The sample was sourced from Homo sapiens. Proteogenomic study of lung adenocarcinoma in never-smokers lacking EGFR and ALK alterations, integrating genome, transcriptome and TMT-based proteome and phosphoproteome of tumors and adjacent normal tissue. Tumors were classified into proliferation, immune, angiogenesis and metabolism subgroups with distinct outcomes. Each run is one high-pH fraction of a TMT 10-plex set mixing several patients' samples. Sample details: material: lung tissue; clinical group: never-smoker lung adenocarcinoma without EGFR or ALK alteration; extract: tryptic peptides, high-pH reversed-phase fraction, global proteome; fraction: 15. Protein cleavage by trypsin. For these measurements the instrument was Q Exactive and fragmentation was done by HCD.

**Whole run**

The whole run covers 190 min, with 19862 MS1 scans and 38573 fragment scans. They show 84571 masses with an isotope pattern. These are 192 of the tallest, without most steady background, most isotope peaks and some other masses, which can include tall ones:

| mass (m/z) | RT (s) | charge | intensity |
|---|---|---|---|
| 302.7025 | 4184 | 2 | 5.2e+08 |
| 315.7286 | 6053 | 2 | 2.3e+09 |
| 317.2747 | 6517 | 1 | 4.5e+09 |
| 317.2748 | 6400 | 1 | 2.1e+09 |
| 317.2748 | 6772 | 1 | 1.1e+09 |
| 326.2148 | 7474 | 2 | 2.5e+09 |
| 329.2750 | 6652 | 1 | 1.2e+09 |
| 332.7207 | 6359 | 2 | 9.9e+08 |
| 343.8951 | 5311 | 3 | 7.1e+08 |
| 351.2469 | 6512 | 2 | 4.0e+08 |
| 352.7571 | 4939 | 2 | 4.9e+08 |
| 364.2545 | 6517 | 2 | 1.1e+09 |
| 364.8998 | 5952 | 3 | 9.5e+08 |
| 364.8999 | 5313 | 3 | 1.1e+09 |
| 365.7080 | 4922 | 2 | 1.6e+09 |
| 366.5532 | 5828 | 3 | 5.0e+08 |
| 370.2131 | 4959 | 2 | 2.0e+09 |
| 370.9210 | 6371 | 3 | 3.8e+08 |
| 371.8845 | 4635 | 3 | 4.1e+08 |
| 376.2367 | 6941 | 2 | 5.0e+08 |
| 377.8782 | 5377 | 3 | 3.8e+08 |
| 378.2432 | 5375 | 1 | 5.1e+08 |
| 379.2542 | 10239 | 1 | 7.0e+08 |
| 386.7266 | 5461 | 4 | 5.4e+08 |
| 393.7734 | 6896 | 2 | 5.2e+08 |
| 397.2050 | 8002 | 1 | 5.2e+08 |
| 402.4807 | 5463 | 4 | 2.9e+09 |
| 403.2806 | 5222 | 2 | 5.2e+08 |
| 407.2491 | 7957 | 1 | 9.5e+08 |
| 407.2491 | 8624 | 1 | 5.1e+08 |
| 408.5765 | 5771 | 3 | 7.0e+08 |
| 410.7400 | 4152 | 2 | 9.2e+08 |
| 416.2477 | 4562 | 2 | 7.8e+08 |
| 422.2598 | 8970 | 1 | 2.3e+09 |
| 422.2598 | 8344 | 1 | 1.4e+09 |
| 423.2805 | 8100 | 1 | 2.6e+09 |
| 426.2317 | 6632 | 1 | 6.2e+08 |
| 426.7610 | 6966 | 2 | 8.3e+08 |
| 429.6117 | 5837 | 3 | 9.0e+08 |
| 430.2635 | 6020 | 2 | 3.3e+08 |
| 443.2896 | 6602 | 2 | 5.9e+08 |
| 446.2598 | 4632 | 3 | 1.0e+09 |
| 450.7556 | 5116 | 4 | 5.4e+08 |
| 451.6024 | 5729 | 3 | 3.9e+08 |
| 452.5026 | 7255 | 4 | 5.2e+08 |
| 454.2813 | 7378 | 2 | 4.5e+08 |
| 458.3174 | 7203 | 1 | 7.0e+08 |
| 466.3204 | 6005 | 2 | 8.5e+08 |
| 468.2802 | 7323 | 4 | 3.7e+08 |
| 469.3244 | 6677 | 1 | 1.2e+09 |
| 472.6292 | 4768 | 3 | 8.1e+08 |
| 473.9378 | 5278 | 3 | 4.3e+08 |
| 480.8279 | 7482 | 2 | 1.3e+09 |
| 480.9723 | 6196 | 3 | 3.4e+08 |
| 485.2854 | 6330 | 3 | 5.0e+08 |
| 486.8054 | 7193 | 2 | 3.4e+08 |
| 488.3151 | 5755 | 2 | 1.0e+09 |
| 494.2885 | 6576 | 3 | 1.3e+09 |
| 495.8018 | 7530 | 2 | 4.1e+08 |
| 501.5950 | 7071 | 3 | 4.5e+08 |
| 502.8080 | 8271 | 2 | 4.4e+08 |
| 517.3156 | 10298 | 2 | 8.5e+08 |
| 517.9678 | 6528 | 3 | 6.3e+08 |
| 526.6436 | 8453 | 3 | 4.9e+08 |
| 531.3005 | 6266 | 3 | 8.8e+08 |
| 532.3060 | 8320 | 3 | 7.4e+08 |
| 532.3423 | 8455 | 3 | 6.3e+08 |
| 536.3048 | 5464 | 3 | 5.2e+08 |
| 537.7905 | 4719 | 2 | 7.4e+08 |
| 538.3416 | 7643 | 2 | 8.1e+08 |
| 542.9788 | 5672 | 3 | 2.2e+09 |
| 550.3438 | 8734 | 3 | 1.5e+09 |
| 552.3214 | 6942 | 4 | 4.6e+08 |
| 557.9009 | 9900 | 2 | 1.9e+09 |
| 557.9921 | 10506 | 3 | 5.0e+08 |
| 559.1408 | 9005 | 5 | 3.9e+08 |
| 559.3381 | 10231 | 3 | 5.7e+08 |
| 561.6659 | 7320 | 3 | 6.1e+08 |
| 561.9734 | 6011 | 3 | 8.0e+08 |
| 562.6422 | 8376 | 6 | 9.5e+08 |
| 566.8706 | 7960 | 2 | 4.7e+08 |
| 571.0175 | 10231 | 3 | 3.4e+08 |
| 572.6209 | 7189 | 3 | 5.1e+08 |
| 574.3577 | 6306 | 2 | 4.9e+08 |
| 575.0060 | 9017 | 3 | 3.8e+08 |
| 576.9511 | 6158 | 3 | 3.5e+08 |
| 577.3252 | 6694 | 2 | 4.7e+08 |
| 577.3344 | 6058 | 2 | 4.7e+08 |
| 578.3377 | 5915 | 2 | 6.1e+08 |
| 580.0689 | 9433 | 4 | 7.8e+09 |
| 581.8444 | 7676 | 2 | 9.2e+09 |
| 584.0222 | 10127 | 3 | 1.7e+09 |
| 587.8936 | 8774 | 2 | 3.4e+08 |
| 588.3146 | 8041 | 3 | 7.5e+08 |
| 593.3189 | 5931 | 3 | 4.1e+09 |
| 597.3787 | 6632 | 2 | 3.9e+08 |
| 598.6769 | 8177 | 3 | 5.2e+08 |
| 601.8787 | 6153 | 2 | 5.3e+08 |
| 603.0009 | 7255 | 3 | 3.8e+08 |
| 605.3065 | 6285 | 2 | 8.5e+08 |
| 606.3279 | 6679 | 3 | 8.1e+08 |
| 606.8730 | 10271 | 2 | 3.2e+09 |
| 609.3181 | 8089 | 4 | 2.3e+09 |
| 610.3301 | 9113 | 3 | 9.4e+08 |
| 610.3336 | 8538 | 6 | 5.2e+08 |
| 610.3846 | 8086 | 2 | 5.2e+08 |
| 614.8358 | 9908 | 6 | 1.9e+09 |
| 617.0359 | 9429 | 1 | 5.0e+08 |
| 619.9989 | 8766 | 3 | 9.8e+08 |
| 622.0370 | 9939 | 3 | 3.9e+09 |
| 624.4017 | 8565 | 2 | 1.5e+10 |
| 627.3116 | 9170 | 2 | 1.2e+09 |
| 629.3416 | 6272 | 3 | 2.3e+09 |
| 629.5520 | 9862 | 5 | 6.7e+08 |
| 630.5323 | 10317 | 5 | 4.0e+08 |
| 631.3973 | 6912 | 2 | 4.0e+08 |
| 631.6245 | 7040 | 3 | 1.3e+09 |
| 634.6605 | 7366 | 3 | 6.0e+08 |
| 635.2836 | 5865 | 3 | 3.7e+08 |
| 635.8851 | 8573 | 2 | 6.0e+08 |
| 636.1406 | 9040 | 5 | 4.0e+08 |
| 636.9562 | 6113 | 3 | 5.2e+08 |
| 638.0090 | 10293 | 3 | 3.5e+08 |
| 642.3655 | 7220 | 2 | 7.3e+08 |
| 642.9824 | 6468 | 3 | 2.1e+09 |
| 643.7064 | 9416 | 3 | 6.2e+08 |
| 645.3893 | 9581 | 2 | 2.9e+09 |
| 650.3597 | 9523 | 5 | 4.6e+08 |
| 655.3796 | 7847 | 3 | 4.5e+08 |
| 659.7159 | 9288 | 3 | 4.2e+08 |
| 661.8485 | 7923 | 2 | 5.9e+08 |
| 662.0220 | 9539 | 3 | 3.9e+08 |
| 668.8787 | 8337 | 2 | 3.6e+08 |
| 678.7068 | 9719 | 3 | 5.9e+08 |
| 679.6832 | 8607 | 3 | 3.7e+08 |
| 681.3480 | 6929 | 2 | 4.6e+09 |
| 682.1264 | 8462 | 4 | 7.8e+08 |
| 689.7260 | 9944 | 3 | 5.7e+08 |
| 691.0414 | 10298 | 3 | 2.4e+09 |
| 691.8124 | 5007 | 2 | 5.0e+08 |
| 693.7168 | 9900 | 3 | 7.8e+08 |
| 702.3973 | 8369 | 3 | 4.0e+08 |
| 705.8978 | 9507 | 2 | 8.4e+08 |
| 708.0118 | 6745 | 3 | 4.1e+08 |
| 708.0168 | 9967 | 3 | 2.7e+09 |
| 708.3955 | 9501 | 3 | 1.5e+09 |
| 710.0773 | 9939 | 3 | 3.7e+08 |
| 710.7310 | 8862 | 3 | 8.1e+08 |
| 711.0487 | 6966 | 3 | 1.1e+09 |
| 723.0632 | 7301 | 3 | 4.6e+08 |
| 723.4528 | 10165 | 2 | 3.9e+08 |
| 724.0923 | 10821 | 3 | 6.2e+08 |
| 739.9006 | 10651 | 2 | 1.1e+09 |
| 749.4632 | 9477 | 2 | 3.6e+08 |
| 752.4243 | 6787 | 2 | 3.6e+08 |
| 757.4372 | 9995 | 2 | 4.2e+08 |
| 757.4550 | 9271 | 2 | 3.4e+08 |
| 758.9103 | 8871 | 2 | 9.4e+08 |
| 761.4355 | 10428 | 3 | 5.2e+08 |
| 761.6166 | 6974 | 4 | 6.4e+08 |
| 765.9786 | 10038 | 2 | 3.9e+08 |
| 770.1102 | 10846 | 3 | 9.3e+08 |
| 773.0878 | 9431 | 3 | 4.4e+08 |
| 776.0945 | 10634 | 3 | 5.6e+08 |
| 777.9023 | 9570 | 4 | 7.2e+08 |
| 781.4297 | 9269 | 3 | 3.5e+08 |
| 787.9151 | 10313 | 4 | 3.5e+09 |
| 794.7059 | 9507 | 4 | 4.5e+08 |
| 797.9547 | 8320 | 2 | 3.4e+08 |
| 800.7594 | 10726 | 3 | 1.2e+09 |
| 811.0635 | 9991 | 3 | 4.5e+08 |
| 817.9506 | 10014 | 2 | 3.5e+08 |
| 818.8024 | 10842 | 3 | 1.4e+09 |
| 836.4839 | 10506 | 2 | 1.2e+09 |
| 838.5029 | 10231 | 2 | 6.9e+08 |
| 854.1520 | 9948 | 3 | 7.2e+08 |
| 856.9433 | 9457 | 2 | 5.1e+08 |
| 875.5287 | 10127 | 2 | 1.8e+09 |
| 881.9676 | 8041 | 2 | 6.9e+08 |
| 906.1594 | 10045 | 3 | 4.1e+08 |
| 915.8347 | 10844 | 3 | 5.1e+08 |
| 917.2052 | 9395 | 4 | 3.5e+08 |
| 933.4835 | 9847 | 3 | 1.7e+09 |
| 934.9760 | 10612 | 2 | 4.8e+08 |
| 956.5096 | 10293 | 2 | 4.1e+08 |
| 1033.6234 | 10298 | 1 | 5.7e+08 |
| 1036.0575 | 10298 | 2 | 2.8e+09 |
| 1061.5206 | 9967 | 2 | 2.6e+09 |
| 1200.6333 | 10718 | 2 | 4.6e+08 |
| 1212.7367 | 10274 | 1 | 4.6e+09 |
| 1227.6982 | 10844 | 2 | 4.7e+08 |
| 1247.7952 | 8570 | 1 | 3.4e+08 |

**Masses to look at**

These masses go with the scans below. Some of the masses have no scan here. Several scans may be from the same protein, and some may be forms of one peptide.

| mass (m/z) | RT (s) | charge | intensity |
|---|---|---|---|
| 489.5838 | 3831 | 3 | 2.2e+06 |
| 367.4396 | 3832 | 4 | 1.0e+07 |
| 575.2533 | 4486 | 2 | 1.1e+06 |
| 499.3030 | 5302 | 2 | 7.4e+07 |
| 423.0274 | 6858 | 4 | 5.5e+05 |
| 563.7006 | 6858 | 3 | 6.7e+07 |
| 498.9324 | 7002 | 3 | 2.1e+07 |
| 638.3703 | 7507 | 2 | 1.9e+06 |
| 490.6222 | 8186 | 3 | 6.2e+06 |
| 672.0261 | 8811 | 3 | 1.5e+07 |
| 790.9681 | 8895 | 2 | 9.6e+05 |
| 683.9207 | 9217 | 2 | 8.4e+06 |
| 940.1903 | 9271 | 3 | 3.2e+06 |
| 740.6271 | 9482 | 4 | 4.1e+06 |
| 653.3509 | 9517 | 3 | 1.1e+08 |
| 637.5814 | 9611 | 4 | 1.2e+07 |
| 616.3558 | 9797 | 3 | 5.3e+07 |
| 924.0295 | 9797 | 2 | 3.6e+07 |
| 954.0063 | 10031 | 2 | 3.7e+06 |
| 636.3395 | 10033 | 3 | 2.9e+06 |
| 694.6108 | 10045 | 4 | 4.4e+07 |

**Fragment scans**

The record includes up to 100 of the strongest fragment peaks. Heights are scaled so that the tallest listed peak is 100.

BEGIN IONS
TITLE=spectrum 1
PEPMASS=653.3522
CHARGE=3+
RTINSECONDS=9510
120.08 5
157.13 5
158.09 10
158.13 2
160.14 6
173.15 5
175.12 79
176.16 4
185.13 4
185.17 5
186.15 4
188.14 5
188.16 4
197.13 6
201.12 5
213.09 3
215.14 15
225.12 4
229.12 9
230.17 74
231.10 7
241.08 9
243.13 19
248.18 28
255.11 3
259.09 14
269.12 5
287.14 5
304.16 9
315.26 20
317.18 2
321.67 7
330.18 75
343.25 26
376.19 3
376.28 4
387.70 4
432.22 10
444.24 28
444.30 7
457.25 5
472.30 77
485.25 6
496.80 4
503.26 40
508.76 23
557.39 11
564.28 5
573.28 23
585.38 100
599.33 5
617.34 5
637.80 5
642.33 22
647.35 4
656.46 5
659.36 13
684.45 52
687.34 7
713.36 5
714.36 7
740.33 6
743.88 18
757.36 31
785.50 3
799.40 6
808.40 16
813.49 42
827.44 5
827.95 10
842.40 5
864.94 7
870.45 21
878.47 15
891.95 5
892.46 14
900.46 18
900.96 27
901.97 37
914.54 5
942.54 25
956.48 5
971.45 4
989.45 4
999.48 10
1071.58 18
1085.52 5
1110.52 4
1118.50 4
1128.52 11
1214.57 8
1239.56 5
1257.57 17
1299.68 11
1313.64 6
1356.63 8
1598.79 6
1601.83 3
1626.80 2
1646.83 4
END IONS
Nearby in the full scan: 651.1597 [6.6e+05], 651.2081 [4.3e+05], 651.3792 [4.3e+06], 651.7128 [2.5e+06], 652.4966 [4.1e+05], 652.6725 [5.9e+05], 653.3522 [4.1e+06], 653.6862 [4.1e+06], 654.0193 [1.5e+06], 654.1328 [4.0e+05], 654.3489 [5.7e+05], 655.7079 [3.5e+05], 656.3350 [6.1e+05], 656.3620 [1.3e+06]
Candidates, best first:
#1 [TMT6plex]-IQ[Deamidated]LVEEELDRAQER	0.99
Source protein: Tropomyosin alpha-4 chain (TPM4, P67936) (or a close relative)
Interpreted peaks:
585.38: b3
175.12: y1
472.30: b2
330.18: y5^2+
230.17: tag ion
684.45: b4
813.49: b5
503.26: y4
757.36: y6-NH3
444.24: y7^2+
343.25: b1
942.54: b6
508.76: y8^2+
573.28: y9^2+
642.33: y5-NH3
870.45: y7-NH3
315.26: a1
243.13: internal Q[Deamidated]L
1071.58: b7
743.88: y12^2+
1257.57: y10-NH3
808.40: y13^2+
215.14: internal Q[Deamidated]L-CO
259.09: internal EE
892.46: b13^2+
659.36: y5
1128.52: y9-NH3
557.39: a3
1299.68: b9
999.48: y8-NH3
432.22: y3
827.95: b12^2+
158.09: y1-NH3
241.08: internal EE-H2O
304.16: y2
229.12: internal VE
1356.63: y11-NH3
321.67: y5-NH3^2+
687.34: y11^2+
231.10: internal EE-CO
444.30: a2
799.40: y13-H2O^2+
485.25: y4-H2O
914.54: a6
564.28: y9-H2O^2+
656.46: a4
287.14: y2-NH3
637.80: y10^2+
201.12: internal VE-CO
647.35: precursor-H2O^3+
387.70: y6^2+
785.50: a5

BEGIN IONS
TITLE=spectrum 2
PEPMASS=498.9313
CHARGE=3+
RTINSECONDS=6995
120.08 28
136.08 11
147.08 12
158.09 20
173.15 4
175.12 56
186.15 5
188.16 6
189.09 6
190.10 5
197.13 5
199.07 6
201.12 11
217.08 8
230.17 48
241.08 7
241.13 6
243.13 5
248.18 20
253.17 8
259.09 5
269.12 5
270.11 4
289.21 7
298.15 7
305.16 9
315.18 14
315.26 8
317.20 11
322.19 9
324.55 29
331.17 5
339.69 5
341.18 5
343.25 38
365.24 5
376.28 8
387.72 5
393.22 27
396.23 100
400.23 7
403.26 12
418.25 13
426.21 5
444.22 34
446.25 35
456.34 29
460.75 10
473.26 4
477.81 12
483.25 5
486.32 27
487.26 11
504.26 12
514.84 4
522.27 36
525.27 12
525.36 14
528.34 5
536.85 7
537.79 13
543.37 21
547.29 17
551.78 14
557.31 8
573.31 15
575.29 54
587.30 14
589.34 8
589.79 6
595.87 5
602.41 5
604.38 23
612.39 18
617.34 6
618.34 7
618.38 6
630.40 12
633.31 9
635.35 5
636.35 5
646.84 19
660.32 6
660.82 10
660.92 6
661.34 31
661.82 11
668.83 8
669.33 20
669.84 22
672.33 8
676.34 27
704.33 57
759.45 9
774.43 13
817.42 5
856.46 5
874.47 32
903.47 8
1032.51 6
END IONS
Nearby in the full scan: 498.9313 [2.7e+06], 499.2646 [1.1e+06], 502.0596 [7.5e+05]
Candidates, best first:
#1 [TMT6plex]-SEEEIREAFR	0.99
Source protein: Calmodulin-1 (CALM1, P0DP23)
Interpreted peaks:
396.23: y6^2+
704.33: b4
175.12: y1
575.29: b3
230.17: tag ion
522.27: y4
446.25: b2
661.34: y5-NH3
120.08: Imm-F
676.34: a4
393.22: y3
158.09: y1-NH3
547.29: a3
551.78: b7^2+
587.30: b8^2+
418.25: a2
774.43: y6-NH3
504.26: y4-H2O
525.27: y8^2+
487.26: b6^2+
317.20: b1
460.75: y7^2+
322.19: y2
305.16: y2-NH3
903.47: y7-NH3
241.08: internal EE-H2O
289.21: a1
589.79: y9^2+
1032.51: y8-NH3
259.09: internal EE
339.69: y5^2+
387.72: y6-NH3^2+
243.13: internal EI
817.42: b5
331.17: y5-NH3^2+

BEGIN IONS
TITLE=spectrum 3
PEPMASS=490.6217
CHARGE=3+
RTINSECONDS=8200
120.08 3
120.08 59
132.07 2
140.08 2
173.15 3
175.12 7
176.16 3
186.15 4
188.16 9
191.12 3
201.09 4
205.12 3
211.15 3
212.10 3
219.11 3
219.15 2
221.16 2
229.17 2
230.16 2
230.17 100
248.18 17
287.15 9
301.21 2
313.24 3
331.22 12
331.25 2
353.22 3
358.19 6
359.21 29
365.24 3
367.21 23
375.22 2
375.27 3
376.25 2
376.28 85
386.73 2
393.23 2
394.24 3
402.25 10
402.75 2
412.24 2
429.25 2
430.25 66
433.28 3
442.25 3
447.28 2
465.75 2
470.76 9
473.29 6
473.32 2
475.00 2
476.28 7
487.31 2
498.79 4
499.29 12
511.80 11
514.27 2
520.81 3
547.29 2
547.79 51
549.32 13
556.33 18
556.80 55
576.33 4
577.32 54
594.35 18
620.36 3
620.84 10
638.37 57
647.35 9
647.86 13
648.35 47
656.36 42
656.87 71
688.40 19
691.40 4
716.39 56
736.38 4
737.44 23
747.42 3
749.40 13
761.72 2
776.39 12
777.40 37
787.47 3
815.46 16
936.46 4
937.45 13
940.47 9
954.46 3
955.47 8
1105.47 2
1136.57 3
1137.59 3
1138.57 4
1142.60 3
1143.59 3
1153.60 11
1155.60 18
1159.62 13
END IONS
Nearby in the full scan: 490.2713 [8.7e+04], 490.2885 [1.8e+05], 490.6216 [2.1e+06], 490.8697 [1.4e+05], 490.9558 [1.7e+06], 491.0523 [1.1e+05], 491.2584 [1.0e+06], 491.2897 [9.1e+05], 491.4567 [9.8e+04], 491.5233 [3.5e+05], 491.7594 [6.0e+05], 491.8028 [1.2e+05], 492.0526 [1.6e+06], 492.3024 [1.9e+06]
Candidates, best first:
#1 [TMT6plex]-EAFRVFDK[TMT6plex]	0.98
Source protein: Calmodulin-1 (CALM1, P0DP23) (or a close relative)
Interpreted peaks:
230.17: tag ion
376.28: y1
430.25: b2
120.08: Imm-F
638.37: y3
716.39: b4-NH3
577.32: b3
547.79: b7^2+
359.21: b1
367.21: b4^2+
737.44: y4
556.33: y7^2+
815.46: b5-NH3
549.32: a3
331.22: a1
511.80: y6-H2O^2+
402.25: a2
473.29: y2-H2O
620.36: y3-H2O
520.81: y6^2+
219.11: internal AF
191.12: internal AF-CO
447.28: y5^2+
375.22: internal AFR
412.24: b2-H2O

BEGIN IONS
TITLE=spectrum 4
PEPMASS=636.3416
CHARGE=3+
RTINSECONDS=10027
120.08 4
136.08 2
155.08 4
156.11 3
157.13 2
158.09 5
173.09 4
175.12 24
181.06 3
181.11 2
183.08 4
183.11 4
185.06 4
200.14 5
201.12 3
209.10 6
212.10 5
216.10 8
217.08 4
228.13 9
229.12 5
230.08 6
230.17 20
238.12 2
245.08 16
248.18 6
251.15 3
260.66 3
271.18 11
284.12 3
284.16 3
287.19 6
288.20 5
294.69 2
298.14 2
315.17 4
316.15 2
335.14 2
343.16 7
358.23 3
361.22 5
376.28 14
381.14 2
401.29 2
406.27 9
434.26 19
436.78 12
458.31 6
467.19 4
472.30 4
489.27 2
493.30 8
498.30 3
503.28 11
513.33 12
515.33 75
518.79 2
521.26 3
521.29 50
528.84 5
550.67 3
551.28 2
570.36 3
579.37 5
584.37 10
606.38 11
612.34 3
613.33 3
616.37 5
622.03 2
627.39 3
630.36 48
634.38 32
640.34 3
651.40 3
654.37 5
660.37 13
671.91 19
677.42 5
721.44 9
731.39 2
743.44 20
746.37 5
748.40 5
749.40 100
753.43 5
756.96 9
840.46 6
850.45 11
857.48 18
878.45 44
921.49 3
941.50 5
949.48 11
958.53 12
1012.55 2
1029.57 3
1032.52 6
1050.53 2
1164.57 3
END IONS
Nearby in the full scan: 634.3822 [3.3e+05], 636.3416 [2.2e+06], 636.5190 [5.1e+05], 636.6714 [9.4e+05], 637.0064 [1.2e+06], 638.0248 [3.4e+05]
Candidates, best first:
#1 [TMT6plex]-GFSLDEATNLN[Deamidated]GGLLR	0.99
Source protein: Inter-alpha-trypsin inhibitor heavy chain H1 (ITIH1, P19827)
Interpreted peaks:
749.40: b5
515.33: y5
521.29: b3
630.36: y6
878.45: b6
634.38: b4
175.12: y1
230.17: tag ion
743.44: y7
434.26: b2
857.48: y8
245.08: internal DE
958.53: y9
606.38: a4
850.45: a6
503.28: b3-H2O
949.48: b7
271.18: y2-NH3
228.13: internal NL
406.27: a2
493.30: a3
216.10: internal TN
343.16: internal NLN[Deamidated]
287.19: b1
230.08: internal N[Deamidated]GG
458.31: y4
840.46: y8-NH3
1032.52: b8-H2O
616.37: b4-H2O
288.20: y2
200.14: internal NL-CO
158.09: y1-NH3
941.50: y9-NH3
229.12: internal LD
183.11: internal SL-H2O
120.08: Imm-F
173.09: internal AT
155.08: internal AT-H2O
217.08: internal DE-CO
1029.57: y10
498.30: y5-NH3
201.12: internal SL
613.33: y6-NH3
921.49: a7
1164.57: b9
298.14: internal SLD-H2O
316.15: internal SLD
1012.55: y10-NH3
401.29: y3
731.39: b5-H2O
1050.53: b8

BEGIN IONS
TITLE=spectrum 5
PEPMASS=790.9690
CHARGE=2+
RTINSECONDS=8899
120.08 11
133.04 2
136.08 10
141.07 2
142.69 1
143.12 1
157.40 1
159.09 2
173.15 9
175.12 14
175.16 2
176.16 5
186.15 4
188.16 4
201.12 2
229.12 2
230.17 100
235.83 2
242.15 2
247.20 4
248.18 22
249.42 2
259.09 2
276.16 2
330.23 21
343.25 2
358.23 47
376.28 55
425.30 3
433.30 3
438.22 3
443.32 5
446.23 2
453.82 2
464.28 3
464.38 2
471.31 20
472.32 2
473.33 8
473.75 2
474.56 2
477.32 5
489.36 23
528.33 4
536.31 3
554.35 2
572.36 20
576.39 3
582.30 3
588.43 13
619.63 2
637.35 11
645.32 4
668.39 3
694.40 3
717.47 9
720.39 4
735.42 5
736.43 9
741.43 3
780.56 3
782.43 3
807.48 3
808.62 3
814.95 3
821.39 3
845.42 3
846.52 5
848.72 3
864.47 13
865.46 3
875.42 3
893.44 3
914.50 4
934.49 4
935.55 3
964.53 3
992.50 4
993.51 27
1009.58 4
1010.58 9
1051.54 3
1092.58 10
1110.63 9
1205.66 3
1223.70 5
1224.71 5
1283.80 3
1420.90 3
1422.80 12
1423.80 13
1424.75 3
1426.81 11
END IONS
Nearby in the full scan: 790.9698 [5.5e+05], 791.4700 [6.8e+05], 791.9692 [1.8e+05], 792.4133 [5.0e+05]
Candidates, best first:
#1 [TMT6plex]-QLTYEEVLK[TMT6plex]	0.99
Source protein: Inter-alpha-trypsin inhibitor heavy chain H1 (ITIH1, P19827)
Interpreted peaks:
230.17: tag ion
376.28: y1
358.23: b1
993.51: b6
489.36: y2
330.23: a1
471.31: b2
572.36: b3
864.47: b5
588.43: y3
1092.58: b7
136.08: Imm-Y
717.47: y4
1110.63: y7
443.32: a2
735.42: b4
846.52: y5
1224.71: y8 isotope
1223.70: y8
1009.58: y6
1205.66: b8
201.12: internal EV-CO
554.35: b3-H2O
259.09: internal EE
229.12: internal EV

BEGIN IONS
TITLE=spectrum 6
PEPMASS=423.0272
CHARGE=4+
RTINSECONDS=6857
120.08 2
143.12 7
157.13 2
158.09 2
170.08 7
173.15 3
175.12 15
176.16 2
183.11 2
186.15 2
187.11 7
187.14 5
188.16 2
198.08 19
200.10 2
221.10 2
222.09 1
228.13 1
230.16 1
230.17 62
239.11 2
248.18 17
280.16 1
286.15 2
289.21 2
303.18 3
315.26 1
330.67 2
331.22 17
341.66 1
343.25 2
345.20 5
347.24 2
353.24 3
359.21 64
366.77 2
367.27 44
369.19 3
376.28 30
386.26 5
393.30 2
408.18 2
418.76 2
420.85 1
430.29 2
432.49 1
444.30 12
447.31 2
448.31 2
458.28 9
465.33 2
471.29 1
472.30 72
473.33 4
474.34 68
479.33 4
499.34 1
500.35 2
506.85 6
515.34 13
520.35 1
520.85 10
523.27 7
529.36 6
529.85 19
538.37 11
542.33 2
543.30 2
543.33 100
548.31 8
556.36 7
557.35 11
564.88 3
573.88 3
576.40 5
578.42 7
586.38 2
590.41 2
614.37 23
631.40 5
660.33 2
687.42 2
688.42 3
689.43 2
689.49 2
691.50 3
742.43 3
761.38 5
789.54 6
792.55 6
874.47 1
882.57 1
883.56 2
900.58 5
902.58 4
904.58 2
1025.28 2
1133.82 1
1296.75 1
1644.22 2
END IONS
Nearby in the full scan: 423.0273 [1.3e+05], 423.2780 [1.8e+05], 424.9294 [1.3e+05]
Candidates, best first:
#1 [TMT6plex]-ELAAQTIK[TMT6plex]K[TMT6plex]	0.99
Source protein: Inter-alpha-trypsin inhibitor heavy chain H1 (ITIH1, P19827)
Interpreted peaks:
543.33: b3
472.30: b2
474.34: y4^2+
359.21: b1
230.17: tag ion
367.27: y2^2+
376.28: y1
614.37: b4
529.85: y5-NH3^2+
331.22: a1
515.34: a3
444.30: y8^3+
538.37: y5^2+
529.36: y5-H2O^2+
564.88: y6-H2O^2+
742.43: b5
573.88: y6^2+
200.10: internal AQ
586.38: a4
465.33: y4-H2O^2+

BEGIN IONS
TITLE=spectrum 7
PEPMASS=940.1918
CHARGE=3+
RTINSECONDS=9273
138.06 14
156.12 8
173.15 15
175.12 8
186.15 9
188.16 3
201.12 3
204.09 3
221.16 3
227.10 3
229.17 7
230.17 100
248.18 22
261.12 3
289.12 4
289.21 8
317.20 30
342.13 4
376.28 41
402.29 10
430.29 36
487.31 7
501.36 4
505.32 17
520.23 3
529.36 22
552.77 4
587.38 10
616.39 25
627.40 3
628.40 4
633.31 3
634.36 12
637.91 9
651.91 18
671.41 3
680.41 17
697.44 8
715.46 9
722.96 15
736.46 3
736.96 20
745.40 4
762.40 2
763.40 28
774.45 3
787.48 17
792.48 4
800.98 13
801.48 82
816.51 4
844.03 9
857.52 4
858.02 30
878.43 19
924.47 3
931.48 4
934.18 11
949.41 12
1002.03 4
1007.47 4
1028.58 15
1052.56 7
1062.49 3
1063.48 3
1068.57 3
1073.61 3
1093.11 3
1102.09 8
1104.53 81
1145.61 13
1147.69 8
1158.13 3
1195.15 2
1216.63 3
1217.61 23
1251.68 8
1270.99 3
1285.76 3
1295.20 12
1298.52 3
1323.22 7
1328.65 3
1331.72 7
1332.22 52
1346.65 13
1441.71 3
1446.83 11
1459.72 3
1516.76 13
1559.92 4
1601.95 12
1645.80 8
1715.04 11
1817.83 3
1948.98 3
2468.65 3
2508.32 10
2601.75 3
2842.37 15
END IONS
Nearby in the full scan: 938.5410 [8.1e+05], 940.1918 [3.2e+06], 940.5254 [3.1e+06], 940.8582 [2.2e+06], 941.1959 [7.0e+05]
Candidates, best first:
#1 [TMT6plex]-SLVSVTK[TMT6plex]EGLELPEDEEEK[TMT6plex]	0.99
Source protein: Heat shock protein HSP 90-beta (HSP90AB1, P08238) (or a close relative)
Interpreted peaks:
230.17: tag ion
801.48: b11^2+
1104.53: y7
376.28: y1
430.29: b2
858.02: b12^2+
317.20: b1
763.40: y4
616.39: b4
1217.61: y8
529.36: b3
736.96: b10^2+
878.43: y5
651.91: b8^2+
505.32: y2
680.41: b9^2+
1028.58: b15^2+
1346.65: y9
1145.61: y16^2+
1516.76: y11
634.36: y3
1601.95: b11
934.18: precursor-H2O^3+
1715.04: b12
402.29: a2
587.38: b7^2+
715.46: b5
289.21: a1
1645.80: y12
697.44: b5-H2O
1251.68: y18^2+
1102.09: y15^2+
487.31: y2-H2O
1052.56: y14^2+
552.77: y7^2+
745.40: y4-H2O
816.51: b6
1002.03: y13^2+
501.36: a3
342.13: internal PED
792.48: b11-H2O^2+
1007.47: y6
1328.65: y9-H2O
1093.11: b16^2+
1459.72: y10
227.10: internal PE
671.41: b9-H2O^2+
201.12: internal VT
1195.15: y17^2+

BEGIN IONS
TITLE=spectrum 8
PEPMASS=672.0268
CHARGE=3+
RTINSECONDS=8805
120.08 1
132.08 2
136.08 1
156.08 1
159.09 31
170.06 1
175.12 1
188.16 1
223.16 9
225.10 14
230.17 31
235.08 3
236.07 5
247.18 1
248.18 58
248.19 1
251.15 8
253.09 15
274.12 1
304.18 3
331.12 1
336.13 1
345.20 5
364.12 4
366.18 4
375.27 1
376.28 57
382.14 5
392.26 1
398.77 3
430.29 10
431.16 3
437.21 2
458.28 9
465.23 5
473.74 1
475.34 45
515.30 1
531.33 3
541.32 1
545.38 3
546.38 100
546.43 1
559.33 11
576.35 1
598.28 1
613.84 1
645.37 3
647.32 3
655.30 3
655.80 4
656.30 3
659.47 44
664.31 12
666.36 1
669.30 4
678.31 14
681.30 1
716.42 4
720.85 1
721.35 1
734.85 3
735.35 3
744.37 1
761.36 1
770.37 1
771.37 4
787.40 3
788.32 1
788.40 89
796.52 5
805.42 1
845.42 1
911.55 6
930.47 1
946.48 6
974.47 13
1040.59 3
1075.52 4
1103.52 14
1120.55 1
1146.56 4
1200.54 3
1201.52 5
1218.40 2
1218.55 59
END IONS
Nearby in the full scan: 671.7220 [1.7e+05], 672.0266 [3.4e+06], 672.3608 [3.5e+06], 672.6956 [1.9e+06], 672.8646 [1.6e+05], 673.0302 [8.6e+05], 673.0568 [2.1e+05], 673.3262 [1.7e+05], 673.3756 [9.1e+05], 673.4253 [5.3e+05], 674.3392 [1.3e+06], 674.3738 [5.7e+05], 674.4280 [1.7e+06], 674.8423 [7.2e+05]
Candidates, best first:
#1 [TMT6plex]-S[Formyl]LTNDWEDHLAVK[TMT6plex]	0.90
Source protein: Heat shock protein HSP 90-beta (HSP90AB1, P08238) (or a close relative)
Interpreted peaks:
546.38: y3
788.40: b5
1218.55: b8
376.28: y1
475.34: y2
659.47: y4
159.09: Imm-W
230.17: tag ion
253.09: internal DH
225.10: internal DH-CO
678.31: b9^2+
1103.52: b7
974.47: b6
559.33: b3
430.29: a2
458.28: b2
223.16: internal HL-CO
251.15: internal HL
911.55: y6
946.48: a6
345.20: b1
796.52: y5
382.14: internal EDH
1201.52: b8-NH3
1075.52: a7
366.18: internal DHL
669.30: b9-H2O^2+
771.37: b5-NH3
364.12: internal EDH-H2O
398.77: y5^2+
1200.54: b8-H2O
531.33: a3
735.35: b10^2+ isotope
431.16: internal DWE
1040.59: y7
734.85: b10^2+
437.21: internal DHLA
770.37: b11^2+
761.36: b11-H2O^2+
541.32: b3-H2O
331.12: internal TND
613.84: y8^2+
666.36: precursor-NH3^3+

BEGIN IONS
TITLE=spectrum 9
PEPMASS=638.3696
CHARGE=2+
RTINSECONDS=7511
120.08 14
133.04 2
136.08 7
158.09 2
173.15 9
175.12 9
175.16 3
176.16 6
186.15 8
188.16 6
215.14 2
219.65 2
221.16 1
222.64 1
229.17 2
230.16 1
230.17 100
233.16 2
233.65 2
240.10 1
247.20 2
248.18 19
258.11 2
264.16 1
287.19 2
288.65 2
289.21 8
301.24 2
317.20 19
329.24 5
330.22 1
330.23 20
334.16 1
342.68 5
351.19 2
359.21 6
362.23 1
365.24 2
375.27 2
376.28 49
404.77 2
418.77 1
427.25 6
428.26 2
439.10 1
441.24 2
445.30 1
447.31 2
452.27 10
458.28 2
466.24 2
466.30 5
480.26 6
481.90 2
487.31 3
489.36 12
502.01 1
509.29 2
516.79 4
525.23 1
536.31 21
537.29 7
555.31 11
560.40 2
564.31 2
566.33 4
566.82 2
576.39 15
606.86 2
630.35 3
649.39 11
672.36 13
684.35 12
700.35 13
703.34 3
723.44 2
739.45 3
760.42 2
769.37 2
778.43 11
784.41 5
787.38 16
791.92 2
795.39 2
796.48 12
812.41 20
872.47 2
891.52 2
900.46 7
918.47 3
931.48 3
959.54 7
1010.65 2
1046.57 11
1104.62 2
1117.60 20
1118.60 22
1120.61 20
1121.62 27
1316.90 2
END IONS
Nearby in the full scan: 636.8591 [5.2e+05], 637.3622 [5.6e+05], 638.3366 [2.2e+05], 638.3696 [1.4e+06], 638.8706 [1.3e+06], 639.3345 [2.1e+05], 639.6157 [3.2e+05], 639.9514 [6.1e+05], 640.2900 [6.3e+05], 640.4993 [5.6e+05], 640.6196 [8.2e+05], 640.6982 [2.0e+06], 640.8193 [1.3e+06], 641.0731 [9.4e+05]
Candidates, best first:
#1 [TMT6plex]-SYGYSLK[TMT6plex]	0.99
Source protein: Heterogeneous nuclear ribonucleoprotein U (HNRNPU, Q00839)
Interpreted peaks:
230.17: tag ion
376.28: y1
317.20: b1
787.38: b5
576.39: y3
700.35: b4
672.36: a4
796.48: y5
489.36: y2
452.27: a2
289.21: a1
537.29: b3
959.54: y6
136.08: Imm-Y
900.46: b6
480.26: b2
739.45: y4
872.47: a6
509.29: a3
769.37: b5-H2O

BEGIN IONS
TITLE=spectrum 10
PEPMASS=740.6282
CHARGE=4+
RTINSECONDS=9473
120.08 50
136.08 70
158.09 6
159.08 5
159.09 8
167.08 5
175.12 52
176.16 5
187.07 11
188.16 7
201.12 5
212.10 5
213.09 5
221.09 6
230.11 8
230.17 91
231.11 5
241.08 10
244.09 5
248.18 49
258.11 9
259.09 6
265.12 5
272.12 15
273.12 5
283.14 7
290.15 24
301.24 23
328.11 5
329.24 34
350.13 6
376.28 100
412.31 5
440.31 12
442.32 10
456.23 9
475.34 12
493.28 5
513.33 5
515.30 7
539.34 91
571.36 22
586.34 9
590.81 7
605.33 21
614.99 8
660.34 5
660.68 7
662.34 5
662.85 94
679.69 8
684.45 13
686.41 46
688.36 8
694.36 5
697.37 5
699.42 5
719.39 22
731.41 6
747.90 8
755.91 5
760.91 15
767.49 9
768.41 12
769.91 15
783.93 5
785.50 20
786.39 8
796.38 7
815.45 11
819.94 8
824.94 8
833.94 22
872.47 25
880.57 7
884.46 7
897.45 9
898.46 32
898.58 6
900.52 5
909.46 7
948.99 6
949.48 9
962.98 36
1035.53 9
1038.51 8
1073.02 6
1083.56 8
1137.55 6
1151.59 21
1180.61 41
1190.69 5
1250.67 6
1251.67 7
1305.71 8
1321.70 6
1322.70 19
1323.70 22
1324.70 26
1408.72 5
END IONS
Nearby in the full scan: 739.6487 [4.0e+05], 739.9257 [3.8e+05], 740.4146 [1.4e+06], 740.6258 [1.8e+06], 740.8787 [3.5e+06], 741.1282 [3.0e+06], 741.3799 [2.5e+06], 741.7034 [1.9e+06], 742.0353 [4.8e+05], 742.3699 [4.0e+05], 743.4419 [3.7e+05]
Candidates, best first:
#1 [TMT6plex]-PIWTRNPDDITQEEYGEFYK[TMT6plex]	0.99
Source protein: Heat shock protein HSP 90-beta (HSP90AB1, P08238)
Interpreted peaks:
376.28: y1
662.85: b9^2+
230.17: tag ion
539.34: y2
136.08: Imm-Y
120.08: Imm-F
686.41: y3
962.98: b14^2+
898.46: b13^2+
872.47: y5
833.94: b12^2+
719.39: b10^2+
605.33: b8^2+
760.91: b11-H2O^2+
769.91: b11^2+
440.31: b2
187.07: internal GE
815.45: y4
241.08: internal EE-H2O
258.11: internal QE
1035.53: y6
159.09: Imm-W
230.11: internal TQ
824.94: b12-H2O^2+
221.09: internal YG
259.09: internal EE
1073.02: b16^2+
350.13: internal EYG
1137.55: b17^2+
213.09: internal PD
212.10: internal NP
328.11: internal PDD
159.08: internal GE-CO
412.31: a2

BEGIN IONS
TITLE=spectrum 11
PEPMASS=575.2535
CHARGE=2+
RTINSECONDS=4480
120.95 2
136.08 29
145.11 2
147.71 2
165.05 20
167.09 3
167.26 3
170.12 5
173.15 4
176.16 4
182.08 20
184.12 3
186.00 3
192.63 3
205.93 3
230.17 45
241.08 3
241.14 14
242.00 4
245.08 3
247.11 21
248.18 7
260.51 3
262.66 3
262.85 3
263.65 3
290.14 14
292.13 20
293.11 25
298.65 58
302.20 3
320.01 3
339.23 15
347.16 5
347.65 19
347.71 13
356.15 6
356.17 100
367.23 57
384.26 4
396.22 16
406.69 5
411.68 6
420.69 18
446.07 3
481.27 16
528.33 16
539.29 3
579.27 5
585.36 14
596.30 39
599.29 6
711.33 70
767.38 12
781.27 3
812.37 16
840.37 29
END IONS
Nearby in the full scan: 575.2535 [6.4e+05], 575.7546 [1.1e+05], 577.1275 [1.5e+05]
Candidates, best first:
#1 [TMT6plex]-HNDDEQY	0.98
Source protein: Heat shock protein HSP 90-beta (HSP90AB1, P08238) (or a close relative)
Interpreted peaks:
356.17: b4^2+
711.33: b4
367.23: b1
230.17: tag ion
596.30: b3
136.08: Imm-Y
840.37: b5
293.11: y2-NH3
292.13: y2-H2O
182.08: y1
347.65: b4-NH3^2+
420.69: b5^2+
812.37: a5
481.27: b2
339.23: a1
411.68: b5-H2O^2+
347.16: b4-H2O^2+
579.27: b3-NH3
245.08: internal DE

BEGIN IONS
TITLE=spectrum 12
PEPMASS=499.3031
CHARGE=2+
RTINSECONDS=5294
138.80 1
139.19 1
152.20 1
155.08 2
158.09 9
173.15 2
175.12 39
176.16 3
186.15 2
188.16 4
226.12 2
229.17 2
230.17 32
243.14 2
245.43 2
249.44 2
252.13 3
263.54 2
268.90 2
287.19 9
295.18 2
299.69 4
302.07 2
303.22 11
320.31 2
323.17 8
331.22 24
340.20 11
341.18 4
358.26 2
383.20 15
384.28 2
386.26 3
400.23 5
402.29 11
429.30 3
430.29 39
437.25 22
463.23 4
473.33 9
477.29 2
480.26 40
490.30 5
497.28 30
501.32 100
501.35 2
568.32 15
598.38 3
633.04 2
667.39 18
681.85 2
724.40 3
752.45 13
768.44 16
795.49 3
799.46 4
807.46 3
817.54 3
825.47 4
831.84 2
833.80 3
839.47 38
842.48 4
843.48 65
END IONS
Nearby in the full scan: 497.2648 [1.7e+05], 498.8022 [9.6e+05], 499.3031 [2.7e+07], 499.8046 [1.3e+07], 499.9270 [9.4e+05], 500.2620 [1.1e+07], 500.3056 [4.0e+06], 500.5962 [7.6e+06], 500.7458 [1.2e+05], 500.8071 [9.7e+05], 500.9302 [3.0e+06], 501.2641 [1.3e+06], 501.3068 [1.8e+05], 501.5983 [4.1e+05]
Candidates, best first:
#1 [TMT6plex]-TVAPPGAR	0.99
Source protein: Heterogeneous nuclear ribonucleoprotein U (HNRNPU, Q00839)
Interpreted peaks:
501.32: b3
480.26: y5-NH3
430.29: b2
175.12: y1
230.17: tag ion
497.28: y5
331.22: b1
667.39: y7
383.20: y4-NH3
568.32: y6
752.45: b6
303.22: a1
402.29: a2
158.09: y1-NH3
473.33: a3
323.17: internal APPG
490.30: precursor-H2O^2+
400.23: y4
252.13: internal PPG
598.38: b4
226.12: internal PGA
155.08: internal PG

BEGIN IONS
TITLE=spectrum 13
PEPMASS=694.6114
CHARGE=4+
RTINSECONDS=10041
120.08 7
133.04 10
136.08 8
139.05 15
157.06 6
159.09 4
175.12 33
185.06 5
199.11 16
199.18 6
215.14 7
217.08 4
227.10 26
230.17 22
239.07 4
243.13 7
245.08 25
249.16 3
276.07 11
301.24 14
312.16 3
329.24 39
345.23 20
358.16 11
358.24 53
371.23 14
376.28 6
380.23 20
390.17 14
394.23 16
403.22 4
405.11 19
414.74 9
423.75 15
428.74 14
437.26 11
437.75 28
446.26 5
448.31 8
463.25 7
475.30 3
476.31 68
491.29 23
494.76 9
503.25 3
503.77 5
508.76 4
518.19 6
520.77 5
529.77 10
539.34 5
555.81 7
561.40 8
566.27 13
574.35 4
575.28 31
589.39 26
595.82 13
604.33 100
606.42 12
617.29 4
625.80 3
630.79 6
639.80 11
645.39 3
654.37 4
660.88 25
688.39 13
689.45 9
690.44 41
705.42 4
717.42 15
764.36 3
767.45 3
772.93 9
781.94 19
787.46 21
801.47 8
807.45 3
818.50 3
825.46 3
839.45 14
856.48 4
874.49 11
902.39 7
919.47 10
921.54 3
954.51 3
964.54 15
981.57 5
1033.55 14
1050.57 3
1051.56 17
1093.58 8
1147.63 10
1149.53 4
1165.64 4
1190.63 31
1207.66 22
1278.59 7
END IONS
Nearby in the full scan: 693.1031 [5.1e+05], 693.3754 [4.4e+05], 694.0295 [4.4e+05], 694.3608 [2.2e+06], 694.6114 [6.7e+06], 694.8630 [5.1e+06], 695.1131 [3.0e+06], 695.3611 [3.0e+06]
Candidates, best first:
#1 [TMT6plex]-VFIM[Oxidation]DSC[Carbamidomethyl]DELIPEYLNFIRGV	0.90
Source protein: Heat shock protein HSP 90-beta (HSP90AB1, P08238)
Interpreted peaks:
604.33: y10^2+
476.31: b2
329.24: b1
1190.63: y10-NH3
589.39: b3
660.88: y11^2+
491.29: y8^2+
230.17: tag ion
1207.66: y10
781.94: y13^2+
964.54: y8-NH3
717.42: y12^2+
839.45: y14^2+
301.24: a1
390.17: internal PEY
595.82: y10-NH3^2+
688.39: y6-NH3
358.16: internal DEL
919.47: y15^2+
133.04: Imm-C(cam)
772.93: y13-H2O^2+
448.31: a2
1093.58: y9-NH3
561.40: a3
801.47: y7-NH3
136.08: Imm-Y
120.08: Imm-F
555.81: y9^2+
518.19: internal C[Carbamidomethyl]DEL
981.57: y8
617.29: internal PEYLN
574.35: y5-NH3
705.42: y6
503.25: internal IPEY
818.50: y7

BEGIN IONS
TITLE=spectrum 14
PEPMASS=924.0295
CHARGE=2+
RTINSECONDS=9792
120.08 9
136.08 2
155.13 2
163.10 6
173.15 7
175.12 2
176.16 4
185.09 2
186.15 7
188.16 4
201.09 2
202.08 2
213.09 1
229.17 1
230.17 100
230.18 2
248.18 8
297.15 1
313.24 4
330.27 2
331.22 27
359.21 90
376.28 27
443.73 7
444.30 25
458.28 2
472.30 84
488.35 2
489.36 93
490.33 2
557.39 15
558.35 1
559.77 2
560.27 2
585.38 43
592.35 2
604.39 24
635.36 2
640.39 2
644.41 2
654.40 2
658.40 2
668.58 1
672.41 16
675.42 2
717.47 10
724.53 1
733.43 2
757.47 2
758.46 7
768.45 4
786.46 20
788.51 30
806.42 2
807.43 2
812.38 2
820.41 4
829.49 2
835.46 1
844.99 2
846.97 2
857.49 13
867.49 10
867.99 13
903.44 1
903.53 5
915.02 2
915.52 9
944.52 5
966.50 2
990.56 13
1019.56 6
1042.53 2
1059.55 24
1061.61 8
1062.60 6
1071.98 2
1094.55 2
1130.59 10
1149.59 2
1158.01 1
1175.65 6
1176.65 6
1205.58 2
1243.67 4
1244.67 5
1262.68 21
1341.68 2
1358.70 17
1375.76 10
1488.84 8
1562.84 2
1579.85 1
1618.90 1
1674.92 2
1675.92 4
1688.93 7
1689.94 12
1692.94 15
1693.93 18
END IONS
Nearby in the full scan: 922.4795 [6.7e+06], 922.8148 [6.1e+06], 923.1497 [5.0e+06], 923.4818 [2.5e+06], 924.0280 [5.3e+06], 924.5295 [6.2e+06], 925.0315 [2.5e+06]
Candidates, best first:
#1 [TMT6plex]-ELISNASDALDK[TMT6plex]I	0.99
Source protein: Heat shock protein HSP 90-beta (HSP90AB1, P08238) (or a close relative)
Interpreted peaks:
230.17: tag ion
489.36: y2
359.21: b1
472.30: b2
585.38: b3
788.51: y5
331.22: a1
444.30: a2
604.39: y3
1059.55: b8
1262.68: y10
786.46: b5
1358.70: b11
672.41: b4
557.39: a3
857.49: b6
990.56: y7
1375.76: y11
717.47: y4
1130.59: b9
915.52: precursor-NH3^2+
1488.84: y12
758.46: a5
1176.65: y9 isotope
1175.65: y9
903.53: y6
1244.67: y10-H2O
944.52: b7
768.45: b5-H2O
1243.67: b10
654.40: b4-H2O
829.49: a6
644.41: a4
202.08: internal SN
1042.53: b8-NH3
915.02: precursor-H2O^2+
1341.68: b11-NH3

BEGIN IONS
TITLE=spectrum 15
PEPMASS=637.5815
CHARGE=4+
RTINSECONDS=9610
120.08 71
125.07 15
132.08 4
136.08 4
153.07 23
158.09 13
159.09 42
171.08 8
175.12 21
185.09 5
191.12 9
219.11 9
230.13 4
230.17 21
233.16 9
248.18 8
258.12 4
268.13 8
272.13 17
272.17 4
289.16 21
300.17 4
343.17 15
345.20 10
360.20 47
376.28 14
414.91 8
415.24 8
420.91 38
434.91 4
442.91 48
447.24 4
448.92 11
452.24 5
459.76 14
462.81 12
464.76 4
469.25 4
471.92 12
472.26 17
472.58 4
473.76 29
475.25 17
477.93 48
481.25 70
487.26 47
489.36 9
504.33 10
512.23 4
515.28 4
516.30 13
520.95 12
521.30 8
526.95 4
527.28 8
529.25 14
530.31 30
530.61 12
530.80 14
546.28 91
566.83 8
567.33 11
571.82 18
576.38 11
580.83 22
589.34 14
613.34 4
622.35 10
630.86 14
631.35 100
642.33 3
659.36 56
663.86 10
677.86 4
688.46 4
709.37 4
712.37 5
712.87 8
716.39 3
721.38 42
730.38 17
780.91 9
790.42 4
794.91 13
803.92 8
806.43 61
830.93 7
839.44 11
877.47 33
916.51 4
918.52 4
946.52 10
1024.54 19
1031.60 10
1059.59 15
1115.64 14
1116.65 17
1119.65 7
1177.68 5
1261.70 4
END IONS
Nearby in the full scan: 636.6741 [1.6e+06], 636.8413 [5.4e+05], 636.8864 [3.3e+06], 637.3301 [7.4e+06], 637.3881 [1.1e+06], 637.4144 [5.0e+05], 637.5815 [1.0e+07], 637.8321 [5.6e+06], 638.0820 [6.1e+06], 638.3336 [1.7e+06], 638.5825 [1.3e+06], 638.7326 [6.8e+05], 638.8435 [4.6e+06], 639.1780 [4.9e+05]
Candidates, best first:
#1 [TMT6plex]-DRLSASSLTM[Oxidation]ESFAFLWAGGR	0.90
Source protein: Heterogeneous nuclear ribonucleoprotein U (HNRNPU, Q00839)
Interpreted peaks:
546.28: y5
120.08: Imm-F
806.43: y7
659.36: y6
360.20: y4
159.09: Imm-W
877.47: y8
530.31: b8^2+
473.76: b7^2+
580.83: b9^2+
289.16: y3
175.12: y1
230.17: tag ion
1024.54: y9
571.82: b9-H2O^2+
272.13: y3-NH3
1059.59: b8
343.17: y4-NH3
529.25: y5-NH3
158.09: y1-NH3
946.52: b7
345.20: b1
1031.60: a8
191.12: internal FA-CO
219.11: internal FA
521.30: b8-H2O^2+
464.76: b7-H2O^2+
300.17: internal LW
230.13: internal WA-CO
447.24: internal FLW
918.52: a7
272.17: internal LW-CO
258.12: internal WA
642.33: y6-NH3

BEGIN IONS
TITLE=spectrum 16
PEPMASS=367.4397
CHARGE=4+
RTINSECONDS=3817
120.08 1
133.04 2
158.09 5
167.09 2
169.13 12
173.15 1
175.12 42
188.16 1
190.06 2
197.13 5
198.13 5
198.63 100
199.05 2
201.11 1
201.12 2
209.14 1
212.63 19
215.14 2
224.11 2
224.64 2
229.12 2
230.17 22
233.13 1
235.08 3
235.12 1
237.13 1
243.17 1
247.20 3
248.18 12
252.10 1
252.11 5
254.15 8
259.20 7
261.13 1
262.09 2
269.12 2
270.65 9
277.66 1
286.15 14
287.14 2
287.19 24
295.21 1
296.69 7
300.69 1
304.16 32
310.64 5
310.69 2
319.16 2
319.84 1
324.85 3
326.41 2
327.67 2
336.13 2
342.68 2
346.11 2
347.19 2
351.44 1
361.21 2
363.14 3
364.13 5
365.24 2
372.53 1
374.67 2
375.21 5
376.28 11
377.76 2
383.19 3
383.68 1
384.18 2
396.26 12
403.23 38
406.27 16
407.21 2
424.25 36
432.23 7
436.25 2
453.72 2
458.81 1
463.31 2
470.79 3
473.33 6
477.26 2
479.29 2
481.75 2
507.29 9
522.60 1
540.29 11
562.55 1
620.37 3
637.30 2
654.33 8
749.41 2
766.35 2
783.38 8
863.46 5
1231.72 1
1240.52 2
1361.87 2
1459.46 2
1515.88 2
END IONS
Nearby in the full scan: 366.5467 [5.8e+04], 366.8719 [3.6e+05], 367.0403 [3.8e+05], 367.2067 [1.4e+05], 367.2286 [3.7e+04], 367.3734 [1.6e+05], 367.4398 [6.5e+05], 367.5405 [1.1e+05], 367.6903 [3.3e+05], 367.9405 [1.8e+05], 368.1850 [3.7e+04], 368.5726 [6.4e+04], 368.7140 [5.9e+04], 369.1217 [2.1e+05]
Candidates, best first:
#1 [TMT6plex]-GHM[Oxidation]LENHVER	0.99
Source protein: Inter-alpha-trypsin inhibitor heavy chain H1 (ITIH1, P19827)
Interpreted peaks:
175.12: y1
403.23: y3
424.25: b2
304.16: y2
287.19: b1
230.17: tag ion
212.63: b2^2+
286.15: b3^2+
396.26: a2
540.29: y4
270.65: y4^2+
507.29: b3-CH4SO
783.38: y6
654.33: y5
259.20: a1
158.09: y1-NH3
252.11: internal NH
863.46: b6-CH4SO
383.19: y6-H2O^2+
620.37: b4-CH4SO
637.30: y5-NH3
407.21: b5^2+
287.14: y2-NH3
319.16: y5-NH3^2+
224.11: internal NH-CO
766.35: y6-NH3
749.41: b5-CH4SO
201.12: internal VE-CO
229.12: internal VE
327.67: y5^2+
233.13: internal M[Oxidation]L-CO
209.14: internal HV-CO
351.44: precursor-CH4SO^4+
261.13: internal M[Oxidation]L
383.68: y6-NH3^2+
237.13: internal HV

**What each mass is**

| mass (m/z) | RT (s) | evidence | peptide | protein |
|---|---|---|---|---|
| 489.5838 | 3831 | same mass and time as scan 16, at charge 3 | [TMT6plex]-GHM[Oxidation]LENHVER | ITIH1 |
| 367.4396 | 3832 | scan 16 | [TMT6plex]-GHM[Oxidation]LENHVER | ITIH1 |
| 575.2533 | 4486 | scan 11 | [TMT6plex]-HNDDEQY | HSP90AB1 (or a close relative) |
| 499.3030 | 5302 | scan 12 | [TMT6plex]-TVAPPGAR | HNRNPU |
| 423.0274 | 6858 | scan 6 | [TMT6plex]-ELAAQTIK[TMT6plex]K[TMT6plex] | ITIH1 |
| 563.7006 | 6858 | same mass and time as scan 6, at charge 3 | [TMT6plex]-ELAAQTIK[TMT6plex]K[TMT6plex] | ITIH1 |
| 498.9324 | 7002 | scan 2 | [TMT6plex]-SEEEIREAFR | CALM1 |
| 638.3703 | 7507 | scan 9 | [TMT6plex]-SYGYSLK[TMT6plex] | HNRNPU |
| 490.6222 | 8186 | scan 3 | [TMT6plex]-EAFRVFDK[TMT6plex] | CALM1 (or a close relative) |
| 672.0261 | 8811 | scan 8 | [TMT6plex]-S[Formyl]LTNDWEDHLAVK[TMT6plex] | HSP90AB1 (or a close relative) |
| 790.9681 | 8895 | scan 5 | [TMT6plex]-QLTYEEVLK[TMT6plex] | ITIH1 |
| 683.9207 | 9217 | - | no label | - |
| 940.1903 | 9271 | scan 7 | [TMT6plex]-SLVSVTK[TMT6plex]EGLELPEDEEEK[TMT6plex] | HSP90AB1 (or a close relative) |
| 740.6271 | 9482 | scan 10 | [TMT6plex]-PIWTRNPDDITQEEYGEFYK[TMT6plex] | HSP90AB1 |
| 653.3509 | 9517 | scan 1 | [TMT6plex]-IQ[Deamidated]LVEEELDRAQER | TPM4 (or a close relative) |
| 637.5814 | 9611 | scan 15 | [TMT6plex]-DRLSASSLTM[Oxidation]ESFAFLWAGGR | HNRNPU |
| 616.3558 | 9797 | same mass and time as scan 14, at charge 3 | [TMT6plex]-ELISNASDALDK[TMT6plex]I | HSP90AB1 (or a close relative) |
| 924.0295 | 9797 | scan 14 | [TMT6plex]-ELISNASDALDK[TMT6plex]I | HSP90AB1 (or a close relative) |
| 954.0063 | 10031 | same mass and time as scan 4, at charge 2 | [TMT6plex]-GFSLDEATNLN[Deamidated]GGLLR | ITIH1 |
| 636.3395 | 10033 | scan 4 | [TMT6plex]-GFSLDEATNLN[Deamidated]GGLLR | ITIH1 |
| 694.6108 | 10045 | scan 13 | [TMT6plex]-VFIM[Oxidation]DSC[Carbamidomethyl]DELIPEYLNFIRGV | HSP90AB1 |

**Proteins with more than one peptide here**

- Scans 2 and 3: 2 peptides of Calmodulin-1 (CALM1, P0DP23). These scans cover residues 82-95 of its 149 residues. 1 of the peptides could also come from a close relative.
- Scans 4, 5, 6 and 16: 4 peptides of Inter-alpha-trypsin inhibitor heavy chain H1 (ITIH1, P19827). These scans cover residues 161-169, 215-223, 361-376 and 555-564 of its 911 residues.
- Scans 7, 8, 10, 11, 13 and 14: 6 peptides of Heat shock protein HSP 90-beta (HSP90AB1, P08238). These scans cover residues 42-54, 149-155, 287-319, 360-380 and 532-550 of its 724 residues. 4 of the peptides could also come from a close relative.
- Scans 9, 12 and 15: 3 peptides of Heterogeneous nuclear ribonucleoprotein U (HNRNPU, Q00839). These scans cover residues 197-204, 304-324 and 378-384 of its 825 residues.